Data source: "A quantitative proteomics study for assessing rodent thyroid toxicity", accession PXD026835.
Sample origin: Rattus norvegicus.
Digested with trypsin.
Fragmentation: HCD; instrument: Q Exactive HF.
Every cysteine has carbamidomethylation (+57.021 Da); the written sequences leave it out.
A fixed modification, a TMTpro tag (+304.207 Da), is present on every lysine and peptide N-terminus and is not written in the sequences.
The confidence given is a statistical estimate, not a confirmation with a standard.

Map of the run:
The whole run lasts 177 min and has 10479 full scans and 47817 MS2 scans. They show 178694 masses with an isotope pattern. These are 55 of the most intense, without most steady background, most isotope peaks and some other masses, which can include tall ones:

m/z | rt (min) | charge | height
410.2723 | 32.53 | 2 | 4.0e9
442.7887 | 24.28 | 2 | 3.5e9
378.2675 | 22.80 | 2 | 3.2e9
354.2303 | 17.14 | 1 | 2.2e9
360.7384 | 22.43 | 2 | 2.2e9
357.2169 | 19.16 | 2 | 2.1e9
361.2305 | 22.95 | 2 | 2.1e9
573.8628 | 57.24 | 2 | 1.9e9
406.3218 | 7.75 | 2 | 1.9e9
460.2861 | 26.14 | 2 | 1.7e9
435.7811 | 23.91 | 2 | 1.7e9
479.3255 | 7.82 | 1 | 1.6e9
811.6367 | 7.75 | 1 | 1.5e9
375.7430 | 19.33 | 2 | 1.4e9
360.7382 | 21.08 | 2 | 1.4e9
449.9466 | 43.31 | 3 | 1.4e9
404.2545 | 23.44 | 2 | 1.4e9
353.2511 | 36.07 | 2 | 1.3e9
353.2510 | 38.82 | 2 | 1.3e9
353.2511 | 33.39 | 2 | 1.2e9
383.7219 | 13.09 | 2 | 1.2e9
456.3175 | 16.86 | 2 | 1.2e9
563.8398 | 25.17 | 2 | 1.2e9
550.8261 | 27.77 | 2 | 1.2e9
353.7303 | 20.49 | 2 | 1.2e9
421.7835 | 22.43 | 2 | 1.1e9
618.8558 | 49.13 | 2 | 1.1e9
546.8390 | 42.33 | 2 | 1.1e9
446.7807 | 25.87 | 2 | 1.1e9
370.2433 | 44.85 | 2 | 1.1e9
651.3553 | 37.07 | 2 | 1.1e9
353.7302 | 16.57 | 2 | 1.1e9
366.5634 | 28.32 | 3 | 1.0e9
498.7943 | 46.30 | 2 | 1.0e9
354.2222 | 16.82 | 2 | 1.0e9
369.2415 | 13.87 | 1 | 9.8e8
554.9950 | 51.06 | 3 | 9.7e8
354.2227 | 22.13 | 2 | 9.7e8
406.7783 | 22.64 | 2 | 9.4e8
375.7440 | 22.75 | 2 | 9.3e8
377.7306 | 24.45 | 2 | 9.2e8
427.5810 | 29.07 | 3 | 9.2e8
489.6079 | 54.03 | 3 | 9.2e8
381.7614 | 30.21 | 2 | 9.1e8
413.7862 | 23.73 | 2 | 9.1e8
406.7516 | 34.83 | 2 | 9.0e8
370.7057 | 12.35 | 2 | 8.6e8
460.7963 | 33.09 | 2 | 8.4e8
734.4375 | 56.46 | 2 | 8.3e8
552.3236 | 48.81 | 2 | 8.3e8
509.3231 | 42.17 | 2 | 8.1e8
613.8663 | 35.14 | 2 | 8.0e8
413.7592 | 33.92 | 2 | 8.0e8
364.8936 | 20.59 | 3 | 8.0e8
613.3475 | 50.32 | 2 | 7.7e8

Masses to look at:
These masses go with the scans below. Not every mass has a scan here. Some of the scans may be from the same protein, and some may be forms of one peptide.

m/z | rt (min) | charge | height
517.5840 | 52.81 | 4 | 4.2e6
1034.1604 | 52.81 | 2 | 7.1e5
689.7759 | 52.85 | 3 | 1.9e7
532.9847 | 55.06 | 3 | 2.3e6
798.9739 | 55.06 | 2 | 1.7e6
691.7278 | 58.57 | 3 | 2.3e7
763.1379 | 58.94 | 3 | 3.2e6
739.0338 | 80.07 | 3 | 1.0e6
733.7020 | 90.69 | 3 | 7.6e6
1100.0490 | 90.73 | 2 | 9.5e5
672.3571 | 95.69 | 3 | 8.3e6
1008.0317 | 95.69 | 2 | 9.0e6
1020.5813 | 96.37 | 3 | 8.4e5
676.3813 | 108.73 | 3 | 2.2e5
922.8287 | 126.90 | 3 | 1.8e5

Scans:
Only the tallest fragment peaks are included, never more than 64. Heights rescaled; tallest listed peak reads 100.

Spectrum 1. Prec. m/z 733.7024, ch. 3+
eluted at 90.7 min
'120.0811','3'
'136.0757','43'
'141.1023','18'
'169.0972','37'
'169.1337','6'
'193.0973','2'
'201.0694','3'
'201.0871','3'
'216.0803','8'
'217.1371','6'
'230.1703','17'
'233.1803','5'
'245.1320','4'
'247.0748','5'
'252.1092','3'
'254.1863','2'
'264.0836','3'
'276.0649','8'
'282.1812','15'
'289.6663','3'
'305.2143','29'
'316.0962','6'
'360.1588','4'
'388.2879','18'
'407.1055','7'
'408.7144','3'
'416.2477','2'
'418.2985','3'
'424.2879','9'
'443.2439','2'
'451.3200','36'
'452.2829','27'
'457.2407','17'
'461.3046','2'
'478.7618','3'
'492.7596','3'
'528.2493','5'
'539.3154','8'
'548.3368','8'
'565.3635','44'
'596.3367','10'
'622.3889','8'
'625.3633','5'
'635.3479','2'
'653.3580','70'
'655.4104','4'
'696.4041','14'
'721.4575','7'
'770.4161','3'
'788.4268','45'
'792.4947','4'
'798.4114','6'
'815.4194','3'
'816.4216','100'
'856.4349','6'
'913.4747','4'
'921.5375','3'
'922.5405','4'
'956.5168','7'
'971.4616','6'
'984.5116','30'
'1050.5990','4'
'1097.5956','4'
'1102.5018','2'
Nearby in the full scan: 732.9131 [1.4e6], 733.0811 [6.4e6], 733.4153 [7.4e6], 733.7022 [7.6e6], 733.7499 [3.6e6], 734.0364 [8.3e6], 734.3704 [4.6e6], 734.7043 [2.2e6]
Leading candidate: FSGGYPALMDCMNK
Match confidence: 99%
From: Nipsnap homolog 1 (Nipsnap1, A0A8I6ALY8)
Matched peaks:
120.0811 → immonium F
136.0757 → immonium Y
141.1023 → internal-PA-CO
169.0972 → internal-PA
217.1371 → internal-LM-CO
245.1320 → internal-LM
247.0748 → internal-MD
276.0649 → internal-DC
282.1812 → internal-PAL
305.2143 → whole tag
360.1588 → internal-LMD
407.1055 → internal-MDC
424.2879 → a1
451.3200 → y1
452.2829 → b1
528.2493 → internal-PALMD
539.3154 → b2
548.3368 → y2-NH3
565.3635 → y2
596.3367 → b3
625.3633 → a4
635.3479 → b4-H2O
653.3580 → b4
696.4041 → y3
788.4268 → a5
798.4114 → b5-H2O
816.4216 → b5
856.4349 → y4
913.4747 → b6
956.5168 → a7
971.4616 → y5
984.5116 → b7
1097.5956 → b8
1102.5018 → y6

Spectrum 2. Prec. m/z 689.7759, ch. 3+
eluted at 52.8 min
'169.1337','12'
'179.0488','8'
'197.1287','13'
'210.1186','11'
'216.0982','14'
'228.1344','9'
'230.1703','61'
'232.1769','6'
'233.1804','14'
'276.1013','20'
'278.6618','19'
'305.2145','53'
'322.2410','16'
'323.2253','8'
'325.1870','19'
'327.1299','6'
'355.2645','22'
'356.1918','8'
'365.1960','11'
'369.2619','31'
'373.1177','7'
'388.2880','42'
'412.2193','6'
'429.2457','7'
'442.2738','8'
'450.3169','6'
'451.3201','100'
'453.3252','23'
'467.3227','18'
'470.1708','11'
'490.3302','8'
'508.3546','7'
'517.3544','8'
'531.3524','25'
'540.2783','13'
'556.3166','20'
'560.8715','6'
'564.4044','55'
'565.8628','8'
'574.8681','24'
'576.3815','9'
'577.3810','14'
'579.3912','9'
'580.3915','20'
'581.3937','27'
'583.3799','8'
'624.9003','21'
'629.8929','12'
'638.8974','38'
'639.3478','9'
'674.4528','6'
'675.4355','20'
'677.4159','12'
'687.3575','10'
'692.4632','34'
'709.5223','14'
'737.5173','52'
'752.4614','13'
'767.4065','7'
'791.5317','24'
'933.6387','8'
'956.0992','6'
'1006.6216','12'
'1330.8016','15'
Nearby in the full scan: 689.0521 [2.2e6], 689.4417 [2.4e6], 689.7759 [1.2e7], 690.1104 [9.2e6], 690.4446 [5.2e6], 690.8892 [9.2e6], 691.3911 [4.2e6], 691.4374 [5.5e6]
Leading candidate: KPVQSQVQLK
Match confidence: 99%
From: Ornithine transcarbamylase, mitochondrial (Otc, P00481)
Matched peaks:
169.1337 → internal-PV-CO
197.1287 → internal-PV
216.0982 → internal-QS
228.1344 → internal-VQ
305.2145 → whole tag
325.1870 → internal-PVQ
356.1918 → internal-QVQ
369.2619 → b1++
412.2193 → internal-PVQS
451.3201 → y1
467.3227 → b3++
531.3524 → b4++
540.2783 → internal-PVQSQ
564.4044 → y2
565.8628 → b5-H2O++
574.8681 → b5++
629.8929 → b6-H2O++
638.8974 → b6++
639.3478 → internal-PVQSQV
674.4528 → y3-H2O
675.4355 → y3-NH3
692.4632 → y3
709.5223 → a1
737.5173 → b1
752.4614 → b8++
791.5317 → y4
933.6387 → b3
1006.6216 → y6
1330.8016 → y9

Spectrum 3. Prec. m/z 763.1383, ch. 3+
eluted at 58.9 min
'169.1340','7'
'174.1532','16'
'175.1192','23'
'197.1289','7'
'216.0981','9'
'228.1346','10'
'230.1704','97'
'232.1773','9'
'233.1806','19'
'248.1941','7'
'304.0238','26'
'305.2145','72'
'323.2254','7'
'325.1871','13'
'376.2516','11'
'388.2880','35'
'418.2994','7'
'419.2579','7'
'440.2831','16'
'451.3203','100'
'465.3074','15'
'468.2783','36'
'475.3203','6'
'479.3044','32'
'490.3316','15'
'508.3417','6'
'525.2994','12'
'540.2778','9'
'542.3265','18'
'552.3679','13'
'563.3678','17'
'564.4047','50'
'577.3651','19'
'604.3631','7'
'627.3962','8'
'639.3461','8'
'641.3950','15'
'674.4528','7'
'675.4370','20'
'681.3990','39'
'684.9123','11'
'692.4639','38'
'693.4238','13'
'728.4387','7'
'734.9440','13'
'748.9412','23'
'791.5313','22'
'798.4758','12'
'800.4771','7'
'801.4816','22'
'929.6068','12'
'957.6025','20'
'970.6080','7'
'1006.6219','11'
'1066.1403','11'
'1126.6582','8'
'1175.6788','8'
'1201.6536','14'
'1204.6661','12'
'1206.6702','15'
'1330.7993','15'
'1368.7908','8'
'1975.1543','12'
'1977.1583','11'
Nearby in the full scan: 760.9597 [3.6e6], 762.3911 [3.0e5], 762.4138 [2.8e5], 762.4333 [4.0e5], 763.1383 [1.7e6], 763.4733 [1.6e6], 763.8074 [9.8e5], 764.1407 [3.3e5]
Against scan 2, the neutral mass is about 220.09 Da heavier. Recurring here: that scan's y1, y2, y3, y4, y6 and y9. Moved by the same mass, divided by the ion's charge: that scan's b1 to 957.6025 (b3 here), b1++ to 479.3044 (b3++ here), b3++ to 577.3651 (b5++ here), b4++ to 641.3950 (b6++ here), b5++ to 684.9123 (b7++ here).
Leading candidate: YGKPVQSQVQLK
Match confidence: 99%
From: Ornithine transcarbamylase, mitochondrial (Otc, P00481)
Matched peaks:
305.2145 → whole tag
325.1871 → internal-PVQ
440.2831 → a1
451.3203 → y1
468.2783 → b1
479.3044 → b3++
525.2994 → b2
540.2778 → internal-PVQSQ
564.4047 → y2
577.3651 → b5++
639.3461 → internal-PVQSQV
641.3950 → b6++
674.4528 → y3-H2O
675.4370 → y3-NH3
684.9123 → b7++
692.4639 → y3
748.9412 → b8++
791.5313 → y4
798.4758 → b9++
929.6068 → a3
957.6025 → b3
1006.6219 → y6
1330.7993 → y9

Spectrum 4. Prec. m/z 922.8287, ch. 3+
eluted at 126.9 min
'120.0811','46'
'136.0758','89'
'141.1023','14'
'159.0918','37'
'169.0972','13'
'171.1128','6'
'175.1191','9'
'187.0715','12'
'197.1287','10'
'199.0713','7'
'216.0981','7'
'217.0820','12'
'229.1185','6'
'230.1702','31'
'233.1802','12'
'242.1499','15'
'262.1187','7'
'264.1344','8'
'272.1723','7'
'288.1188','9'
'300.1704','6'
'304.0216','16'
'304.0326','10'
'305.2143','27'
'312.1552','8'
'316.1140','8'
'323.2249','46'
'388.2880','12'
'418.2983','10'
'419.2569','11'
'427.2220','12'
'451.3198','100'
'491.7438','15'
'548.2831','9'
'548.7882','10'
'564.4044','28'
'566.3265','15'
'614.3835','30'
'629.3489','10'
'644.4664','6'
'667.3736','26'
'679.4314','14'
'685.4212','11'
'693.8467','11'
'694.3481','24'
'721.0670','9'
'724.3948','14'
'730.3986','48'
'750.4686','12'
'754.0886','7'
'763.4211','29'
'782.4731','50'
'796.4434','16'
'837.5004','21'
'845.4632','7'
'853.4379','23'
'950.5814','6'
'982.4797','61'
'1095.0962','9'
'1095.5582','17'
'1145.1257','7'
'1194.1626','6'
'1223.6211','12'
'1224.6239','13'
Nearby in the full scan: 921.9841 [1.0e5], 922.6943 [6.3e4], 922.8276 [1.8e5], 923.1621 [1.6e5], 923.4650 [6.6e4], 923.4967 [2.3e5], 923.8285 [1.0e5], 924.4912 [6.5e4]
Leading candidate: NFTGEEIQYMLWLSADLK
Match confidence: 99%
From: Ornithine transcarbamylase, mitochondrial (Otc, P00481)
Matched peaks:
120.0811 → immonium F
136.0758 → immonium Y
159.0918 → immonium W
187.0715 → internal-GE
229.1185 → internal-DL
242.1499 → internal-IQ
288.1188 → internal-TGE
300.1704 → internal-LW
305.2143 → whole tag
316.1140 → internal-GEE
419.2569 → b1
451.3198 → y1
564.4044 → y2
566.3265 → b2
667.3736 → b3
679.4314 → y3
724.3948 → b4
750.4686 → y4
763.4211 → y10-H2O++
837.5004 → y5
853.4379 → b5
950.5814 → y6
982.4797 → b6
1095.5582 → b7
1223.6211 → b8
1224.6239 → b8 13C

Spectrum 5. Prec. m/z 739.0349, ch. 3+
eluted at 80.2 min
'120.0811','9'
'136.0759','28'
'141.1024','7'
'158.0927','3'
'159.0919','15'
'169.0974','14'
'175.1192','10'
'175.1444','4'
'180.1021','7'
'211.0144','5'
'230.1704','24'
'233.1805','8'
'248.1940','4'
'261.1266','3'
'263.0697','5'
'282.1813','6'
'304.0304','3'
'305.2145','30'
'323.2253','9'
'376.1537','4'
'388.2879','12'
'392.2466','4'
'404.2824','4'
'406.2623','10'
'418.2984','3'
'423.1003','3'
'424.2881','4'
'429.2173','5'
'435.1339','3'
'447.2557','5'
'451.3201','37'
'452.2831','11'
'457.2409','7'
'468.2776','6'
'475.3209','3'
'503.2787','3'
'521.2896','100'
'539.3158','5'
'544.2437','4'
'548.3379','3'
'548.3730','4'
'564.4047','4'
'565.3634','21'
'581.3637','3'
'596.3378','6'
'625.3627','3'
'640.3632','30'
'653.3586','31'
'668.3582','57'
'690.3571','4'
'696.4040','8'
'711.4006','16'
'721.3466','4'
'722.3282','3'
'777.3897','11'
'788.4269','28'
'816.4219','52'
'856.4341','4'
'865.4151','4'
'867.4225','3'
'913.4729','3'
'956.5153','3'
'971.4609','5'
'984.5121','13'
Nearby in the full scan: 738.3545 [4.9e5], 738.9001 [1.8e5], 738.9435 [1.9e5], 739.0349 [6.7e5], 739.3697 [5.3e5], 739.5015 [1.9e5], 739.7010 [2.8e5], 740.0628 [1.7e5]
Compared with scan 1, this peptide measures about 16.00 Da heavier. The peaks in common include scan 1's b5, b6, b7, y1, y2, y3, y4 and y5.
Leading candidate: FSGGYPALM[+15.9949]DCMNK
Match confidence: 99%
From: Nipsnap homolog 1 (Nipsnap1, A0A8I6ALY8)
Matched peaks:
120.0811 → immonium F
136.0759 → immonium Y
282.1813 → internal-PAL
305.2145 → whole tag
376.1537 → internal-LM[+15.9949]D
423.1003 → internal-M[+15.9949]DC
424.2881 → a1
429.2173 → internal-PALM[+15.9949]
451.3201 → y1
452.2831 → b1
539.3158 → b2
544.2437 → internal-PALM[+15.9949]D
548.3379 → y2-NH3
565.3634 → y2
596.3378 → b3
625.3627 → a4
653.3586 → b4
696.4040 → y3
788.4269 → a5
816.4219 → b5
856.4341 → y4
913.4729 → b6
956.5153 → a7
971.4609 → y5
984.5121 → b7

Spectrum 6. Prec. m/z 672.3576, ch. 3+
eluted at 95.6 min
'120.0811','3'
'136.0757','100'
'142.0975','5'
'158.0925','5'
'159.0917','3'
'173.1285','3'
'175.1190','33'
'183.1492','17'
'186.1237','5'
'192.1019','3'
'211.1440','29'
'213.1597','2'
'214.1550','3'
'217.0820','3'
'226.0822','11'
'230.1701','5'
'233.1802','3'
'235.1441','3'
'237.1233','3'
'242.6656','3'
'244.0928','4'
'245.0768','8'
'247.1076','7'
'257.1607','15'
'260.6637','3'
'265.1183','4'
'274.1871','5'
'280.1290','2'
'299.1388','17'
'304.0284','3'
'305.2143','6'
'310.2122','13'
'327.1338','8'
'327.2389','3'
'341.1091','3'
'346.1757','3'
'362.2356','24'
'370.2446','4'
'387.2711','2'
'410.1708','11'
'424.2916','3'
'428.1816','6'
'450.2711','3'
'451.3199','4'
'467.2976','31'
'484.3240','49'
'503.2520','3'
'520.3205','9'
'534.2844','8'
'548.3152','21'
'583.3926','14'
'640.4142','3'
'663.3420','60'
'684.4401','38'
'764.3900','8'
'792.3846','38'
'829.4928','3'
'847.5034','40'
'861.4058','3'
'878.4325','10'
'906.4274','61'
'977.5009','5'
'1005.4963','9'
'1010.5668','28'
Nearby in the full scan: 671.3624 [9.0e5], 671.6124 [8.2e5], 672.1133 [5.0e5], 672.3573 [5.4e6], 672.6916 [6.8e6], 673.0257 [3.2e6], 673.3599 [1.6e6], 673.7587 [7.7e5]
Leading candidate: GWDENVYYTVPLVR
Match confidence: 99%
From: Nipsnap homolog 1 (Nipsnap1, A0A8I6ALY8)
Matched peaks:
136.0757 → immonium Y
158.0925 → y1-NH3
159.0917 → immonium W
175.1190 → y1
183.1492 → internal-PL-CO
211.1440 → internal-PL
213.1597 → internal-LV
217.0820 → internal-DE-CO
226.0822 → internal-EN-H2O
237.1233 → internal-YT-CO
242.6656 → y4++
244.0928 → internal-EN
245.0768 → internal-DE
247.1076 → internal-YT-H2O
257.1607 → y2-NH3
265.1183 → internal-YT
274.1871 → y2
299.1388 → internal-YY-CO
305.2143 → whole tag
310.2122 → internal-VPL
327.1338 → internal-YY
362.2356 → b1
370.2446 → y3-NH3
387.2711 → y3
410.1708 → internal-YYT-H2O
428.1816 → internal-YYT
467.2976 → y4-NH3
484.3240 → y4
520.3205 → a2
548.3152 → b2
583.3926 → y5
663.3420 → b3
684.4401 → y6
764.3900 → a4
792.3846 → b4
829.4928 → y7-H2O
847.5034 → y7
878.4325 → a5
906.4274 → b5
977.5009 → a6
1005.4963 → b6
1010.5668 → y8

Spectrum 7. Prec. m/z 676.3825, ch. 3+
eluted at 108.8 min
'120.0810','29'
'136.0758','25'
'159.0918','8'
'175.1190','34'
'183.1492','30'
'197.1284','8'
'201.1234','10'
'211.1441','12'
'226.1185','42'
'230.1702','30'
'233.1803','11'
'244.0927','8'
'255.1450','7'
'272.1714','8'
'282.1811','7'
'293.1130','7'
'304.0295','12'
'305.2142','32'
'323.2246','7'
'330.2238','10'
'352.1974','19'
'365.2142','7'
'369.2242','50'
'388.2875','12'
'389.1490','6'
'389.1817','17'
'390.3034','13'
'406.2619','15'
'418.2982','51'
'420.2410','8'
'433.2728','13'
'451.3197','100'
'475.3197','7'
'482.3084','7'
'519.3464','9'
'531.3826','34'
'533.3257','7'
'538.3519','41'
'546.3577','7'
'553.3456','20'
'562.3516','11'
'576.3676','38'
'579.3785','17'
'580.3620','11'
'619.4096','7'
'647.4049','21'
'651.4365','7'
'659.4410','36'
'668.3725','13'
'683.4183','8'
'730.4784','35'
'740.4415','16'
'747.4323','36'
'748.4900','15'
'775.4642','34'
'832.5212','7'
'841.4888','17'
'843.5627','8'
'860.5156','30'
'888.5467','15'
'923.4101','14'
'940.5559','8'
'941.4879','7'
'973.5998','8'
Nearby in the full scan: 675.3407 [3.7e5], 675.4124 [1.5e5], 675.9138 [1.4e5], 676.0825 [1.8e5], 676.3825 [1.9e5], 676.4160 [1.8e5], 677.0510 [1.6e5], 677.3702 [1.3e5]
Leading candidate: IIQALNECLDALPPR
Match confidence: 99%
From: Sedoheptulokinase (Shpk, A6HGI8)
Matched peaks:
175.1190 → y1
255.1450 → y2-NH3
272.1714 → y2
282.1811 → internal-ALP
305.2142 → whole tag
352.1974 → y3-NH3
369.2242 → y3
389.1490 → internal-CLD
390.3034 → a1
418.2982 → b1
482.3084 → y4
531.3826 → b2
553.3456 → y5
659.4410 → b3
668.3725 → y6
730.4784 → b4
843.5627 → b5
941.4879 → y8
Probably mixed in: QLGSGLLLVTGPLALNR, 3+, precursor 676.08. Ions: b2 546.3577, y6 683.4183, y7 740.4415, b5 747.4323, y8 841.4888, b6 860.5156, y9 940.5559, b7 973.5998

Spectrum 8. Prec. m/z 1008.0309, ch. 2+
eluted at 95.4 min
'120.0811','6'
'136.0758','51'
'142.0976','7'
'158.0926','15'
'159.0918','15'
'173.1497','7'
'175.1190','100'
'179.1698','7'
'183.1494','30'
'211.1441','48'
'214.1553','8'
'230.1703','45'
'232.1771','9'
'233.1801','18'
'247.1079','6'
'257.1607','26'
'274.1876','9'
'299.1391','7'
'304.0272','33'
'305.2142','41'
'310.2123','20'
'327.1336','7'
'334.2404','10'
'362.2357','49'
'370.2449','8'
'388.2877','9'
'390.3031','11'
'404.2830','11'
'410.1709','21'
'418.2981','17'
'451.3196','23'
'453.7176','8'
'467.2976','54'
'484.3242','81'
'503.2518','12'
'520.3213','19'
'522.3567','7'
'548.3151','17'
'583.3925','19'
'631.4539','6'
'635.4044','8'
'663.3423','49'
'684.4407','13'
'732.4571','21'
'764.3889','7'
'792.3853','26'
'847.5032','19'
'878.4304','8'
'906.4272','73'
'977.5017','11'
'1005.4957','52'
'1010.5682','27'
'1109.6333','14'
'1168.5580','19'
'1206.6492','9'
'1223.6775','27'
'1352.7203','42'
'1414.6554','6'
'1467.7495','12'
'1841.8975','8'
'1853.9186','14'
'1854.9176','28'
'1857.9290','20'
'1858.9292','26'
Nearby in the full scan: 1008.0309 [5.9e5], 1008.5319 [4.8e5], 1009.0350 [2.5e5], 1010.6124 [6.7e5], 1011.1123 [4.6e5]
Same neutral mass as scan 6, in a different charge state and at about the same time. The peaks in common include scan 6's b6, y1, y2, y4, y5, y6, y7 and y8.
Leading candidate: GWDENVYYTVPLVR
Match confidence: 99%
From: Nipsnap homolog 1 (Nipsnap1, A0A8I6ALY8)
Matched peaks:
136.0758 → immonium Y
158.0926 → y1-NH3
159.0918 → immonium W
175.1190 → y1
183.1494 → internal-PL-CO
211.1441 → internal-PL
257.1607 → y2-NH3
274.1876 → y2
299.1391 → internal-YY-CO
305.2142 → whole tag
310.2123 → internal-VPL
327.1336 → internal-YY
334.2404 → a1
362.2357 → b1
370.2449 → y3-NH3
467.2976 → y4-NH3
484.3242 → y4
520.3213 → a2
548.3151 → b2
583.3925 → y5
663.3423 → b3
684.4407 → y6
764.3889 → a4
792.3853 → b4
847.5032 → y7
878.4304 → a5
906.4272 → b5
977.5017 → a6
1005.4957 → b6
1010.5682 → y8
1109.6333 → y9
1168.5580 → b7
1206.6492 → y10-NH3
1223.6775 → y10
1352.7203 → y11
1414.6554 → b9-H2O
1467.7495 → y12

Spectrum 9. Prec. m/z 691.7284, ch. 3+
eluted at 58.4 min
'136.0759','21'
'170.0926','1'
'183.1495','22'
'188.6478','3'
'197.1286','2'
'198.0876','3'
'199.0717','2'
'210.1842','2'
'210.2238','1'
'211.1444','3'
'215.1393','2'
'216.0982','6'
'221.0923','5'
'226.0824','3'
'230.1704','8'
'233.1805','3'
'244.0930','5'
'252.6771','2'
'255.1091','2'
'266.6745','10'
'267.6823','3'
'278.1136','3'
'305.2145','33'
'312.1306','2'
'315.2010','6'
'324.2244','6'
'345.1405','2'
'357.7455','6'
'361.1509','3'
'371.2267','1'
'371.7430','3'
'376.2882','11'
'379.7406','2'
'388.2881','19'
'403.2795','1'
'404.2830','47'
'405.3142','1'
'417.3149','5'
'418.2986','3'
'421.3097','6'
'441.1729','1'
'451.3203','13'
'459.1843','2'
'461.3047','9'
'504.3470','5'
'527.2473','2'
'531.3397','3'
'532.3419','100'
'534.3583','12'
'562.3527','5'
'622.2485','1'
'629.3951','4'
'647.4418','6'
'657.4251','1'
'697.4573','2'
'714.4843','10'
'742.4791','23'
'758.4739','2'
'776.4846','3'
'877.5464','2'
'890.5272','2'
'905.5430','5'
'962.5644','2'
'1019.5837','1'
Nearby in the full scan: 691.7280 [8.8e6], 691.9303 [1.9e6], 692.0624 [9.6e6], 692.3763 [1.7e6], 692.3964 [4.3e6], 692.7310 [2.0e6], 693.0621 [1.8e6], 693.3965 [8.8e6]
Leading candidate: unknown

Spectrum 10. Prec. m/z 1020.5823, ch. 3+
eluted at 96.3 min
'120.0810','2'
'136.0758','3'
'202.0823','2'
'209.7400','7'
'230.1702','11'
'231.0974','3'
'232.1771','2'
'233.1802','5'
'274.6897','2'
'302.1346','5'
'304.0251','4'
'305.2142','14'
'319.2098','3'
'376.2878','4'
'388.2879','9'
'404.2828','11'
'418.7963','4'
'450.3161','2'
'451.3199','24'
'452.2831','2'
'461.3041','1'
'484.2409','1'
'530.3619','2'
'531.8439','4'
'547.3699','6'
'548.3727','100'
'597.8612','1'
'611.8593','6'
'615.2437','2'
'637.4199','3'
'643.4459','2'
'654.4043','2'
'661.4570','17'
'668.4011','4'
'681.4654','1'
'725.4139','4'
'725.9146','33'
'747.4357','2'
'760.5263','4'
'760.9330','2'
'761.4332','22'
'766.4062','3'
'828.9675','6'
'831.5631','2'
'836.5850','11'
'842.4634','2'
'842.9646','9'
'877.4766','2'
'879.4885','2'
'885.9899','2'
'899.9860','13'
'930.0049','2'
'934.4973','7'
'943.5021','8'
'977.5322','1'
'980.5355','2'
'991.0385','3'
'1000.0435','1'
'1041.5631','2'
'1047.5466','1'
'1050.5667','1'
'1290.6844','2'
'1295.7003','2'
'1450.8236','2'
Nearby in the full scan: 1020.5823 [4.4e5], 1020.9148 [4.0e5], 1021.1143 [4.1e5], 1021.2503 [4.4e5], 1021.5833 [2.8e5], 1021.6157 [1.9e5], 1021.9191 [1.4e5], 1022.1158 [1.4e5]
Leading candidate: VKPECLDAYNSLTEAVLPK
Match confidence: 99%
From: Nipsnap homolog 1 (Nipsnap1, A0A8I6ALY8)
Matched peaks:
136.0758 → immonium Y
202.0823 → internal-NS
231.0974 → internal-TE
274.6897 → y2++
302.1346 → internal-TEA
305.2142 → whole tag
376.2878 → a1
404.2828 → b1
418.7963 → b2++
451.3199 → y1
530.3619 → y2-H2O
531.8439 → b4++
548.3727 → y2
611.8593 → b5++
615.2437 → internal-PECLD
643.4459 → y3-H2O
661.4570 → y3
668.4011 → b6++
725.9146 → b7++
760.5263 → y4
760.9330 → y11-H2O++
761.4332 → b8++
831.5631 → y5
836.5850 → b2
842.9646 → b9++
899.9860 → b10++
934.4973 → b11-H2O++
943.5021 → b11++
991.0385 → b12-H2O++
1000.0435 → b12++
1041.5631 → b13-H2O++
1050.5667 → b13++
1450.8236 → b7

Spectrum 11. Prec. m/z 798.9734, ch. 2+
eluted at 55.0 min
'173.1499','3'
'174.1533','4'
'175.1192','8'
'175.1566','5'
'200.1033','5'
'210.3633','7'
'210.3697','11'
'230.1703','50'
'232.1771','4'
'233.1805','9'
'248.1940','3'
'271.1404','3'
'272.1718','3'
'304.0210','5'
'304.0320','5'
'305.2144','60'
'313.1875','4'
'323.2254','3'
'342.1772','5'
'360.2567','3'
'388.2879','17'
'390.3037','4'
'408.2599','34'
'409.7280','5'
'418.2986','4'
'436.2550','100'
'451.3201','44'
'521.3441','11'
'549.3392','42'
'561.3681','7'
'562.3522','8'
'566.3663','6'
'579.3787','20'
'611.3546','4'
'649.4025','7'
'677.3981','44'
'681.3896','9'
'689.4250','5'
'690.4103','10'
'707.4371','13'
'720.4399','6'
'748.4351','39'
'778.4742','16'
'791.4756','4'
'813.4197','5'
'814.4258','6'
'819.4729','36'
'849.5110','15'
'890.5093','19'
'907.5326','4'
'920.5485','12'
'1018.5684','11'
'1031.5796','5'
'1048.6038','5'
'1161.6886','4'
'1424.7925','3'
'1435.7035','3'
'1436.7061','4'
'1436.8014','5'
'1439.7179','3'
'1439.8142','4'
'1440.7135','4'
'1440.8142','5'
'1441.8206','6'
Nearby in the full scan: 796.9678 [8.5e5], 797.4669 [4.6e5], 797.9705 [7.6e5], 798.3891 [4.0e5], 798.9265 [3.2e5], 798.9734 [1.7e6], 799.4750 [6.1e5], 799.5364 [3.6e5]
Leading candidate: MIQAAAQQK
Match confidence: 99%
From: Sedoheptulokinase (Shpk, A6HGI8)
Matched peaks:
200.1033 → internal-QA
271.1404 → internal-QAA
305.2144 → whole tag
313.1875 → internal-IQA
342.1772 → internal-QAAA
408.2599 → a1
436.2550 → b1
451.3201 → y1
521.3441 → a2
549.3392 → b2
561.3681 → y2-H2O
562.3522 → y2-NH3
579.3787 → y2
649.4025 → a3
677.3981 → b3
689.4250 → y3-H2O
690.4103 → y3-NH3
707.4371 → y3
720.4399 → a4
748.4351 → b4
778.4742 → y4
791.4756 → a5
819.4729 → b5
849.5110 → y5
890.5093 → b6
920.5485 → y6
1018.5684 → b7
1031.5796 → y7-NH3
1048.6038 → y7
1161.6886 → y8

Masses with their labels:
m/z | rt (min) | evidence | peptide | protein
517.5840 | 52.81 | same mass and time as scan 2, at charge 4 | KPVQSQVQLK | Otc
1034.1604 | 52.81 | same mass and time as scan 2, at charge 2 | KPVQSQVQLK | Otc
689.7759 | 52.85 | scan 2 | KPVQSQVQLK | Otc
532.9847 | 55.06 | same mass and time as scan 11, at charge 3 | MIQAAAQQK | Shpk
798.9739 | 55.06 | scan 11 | MIQAAAQQK | Shpk
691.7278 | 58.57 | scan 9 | unassigned | -
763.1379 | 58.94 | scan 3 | YGKPVQSQVQLK | Otc
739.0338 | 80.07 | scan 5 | FSGGYPALM[+15.9949]DCMNK | Nipsnap1
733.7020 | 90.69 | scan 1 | FSGGYPALMDCMNK | Nipsnap1
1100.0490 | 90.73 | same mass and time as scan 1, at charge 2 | FSGGYPALMDCMNK | Nipsnap1
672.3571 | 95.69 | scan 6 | GWDENVYYTVPLVR | Nipsnap1
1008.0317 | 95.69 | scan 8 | GWDENVYYTVPLVR | Nipsnap1
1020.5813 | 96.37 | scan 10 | VKPECLDAYNSLTEAVLPK | Nipsnap1
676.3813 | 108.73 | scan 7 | IIQALNECLDALPPR | Shpk
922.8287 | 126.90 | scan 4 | NFTGEEIQYMLWLSADLK | Otc

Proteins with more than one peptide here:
- Scans 1, 5, 6, 8 and 10: 3 peptides of Nipsnap homolog 1 (Nipsnap1, A0A8I6ALY8). These scans cover residues 109-127, 158-171 and 285-298 of its 314 residues.
- Scans 2, 3 and 4: 3 peptides of Ornithine transcarbamylase, mitochondrial (Otc, P00481). These scans cover residues 27-38 and 47-64 of its 354 residues.
- Scans 7 and 11: 2 peptides of Sedoheptulokinase (Shpk, A6HGI8). These scans cover residues 63-77 and 352-360 of its 472 residues.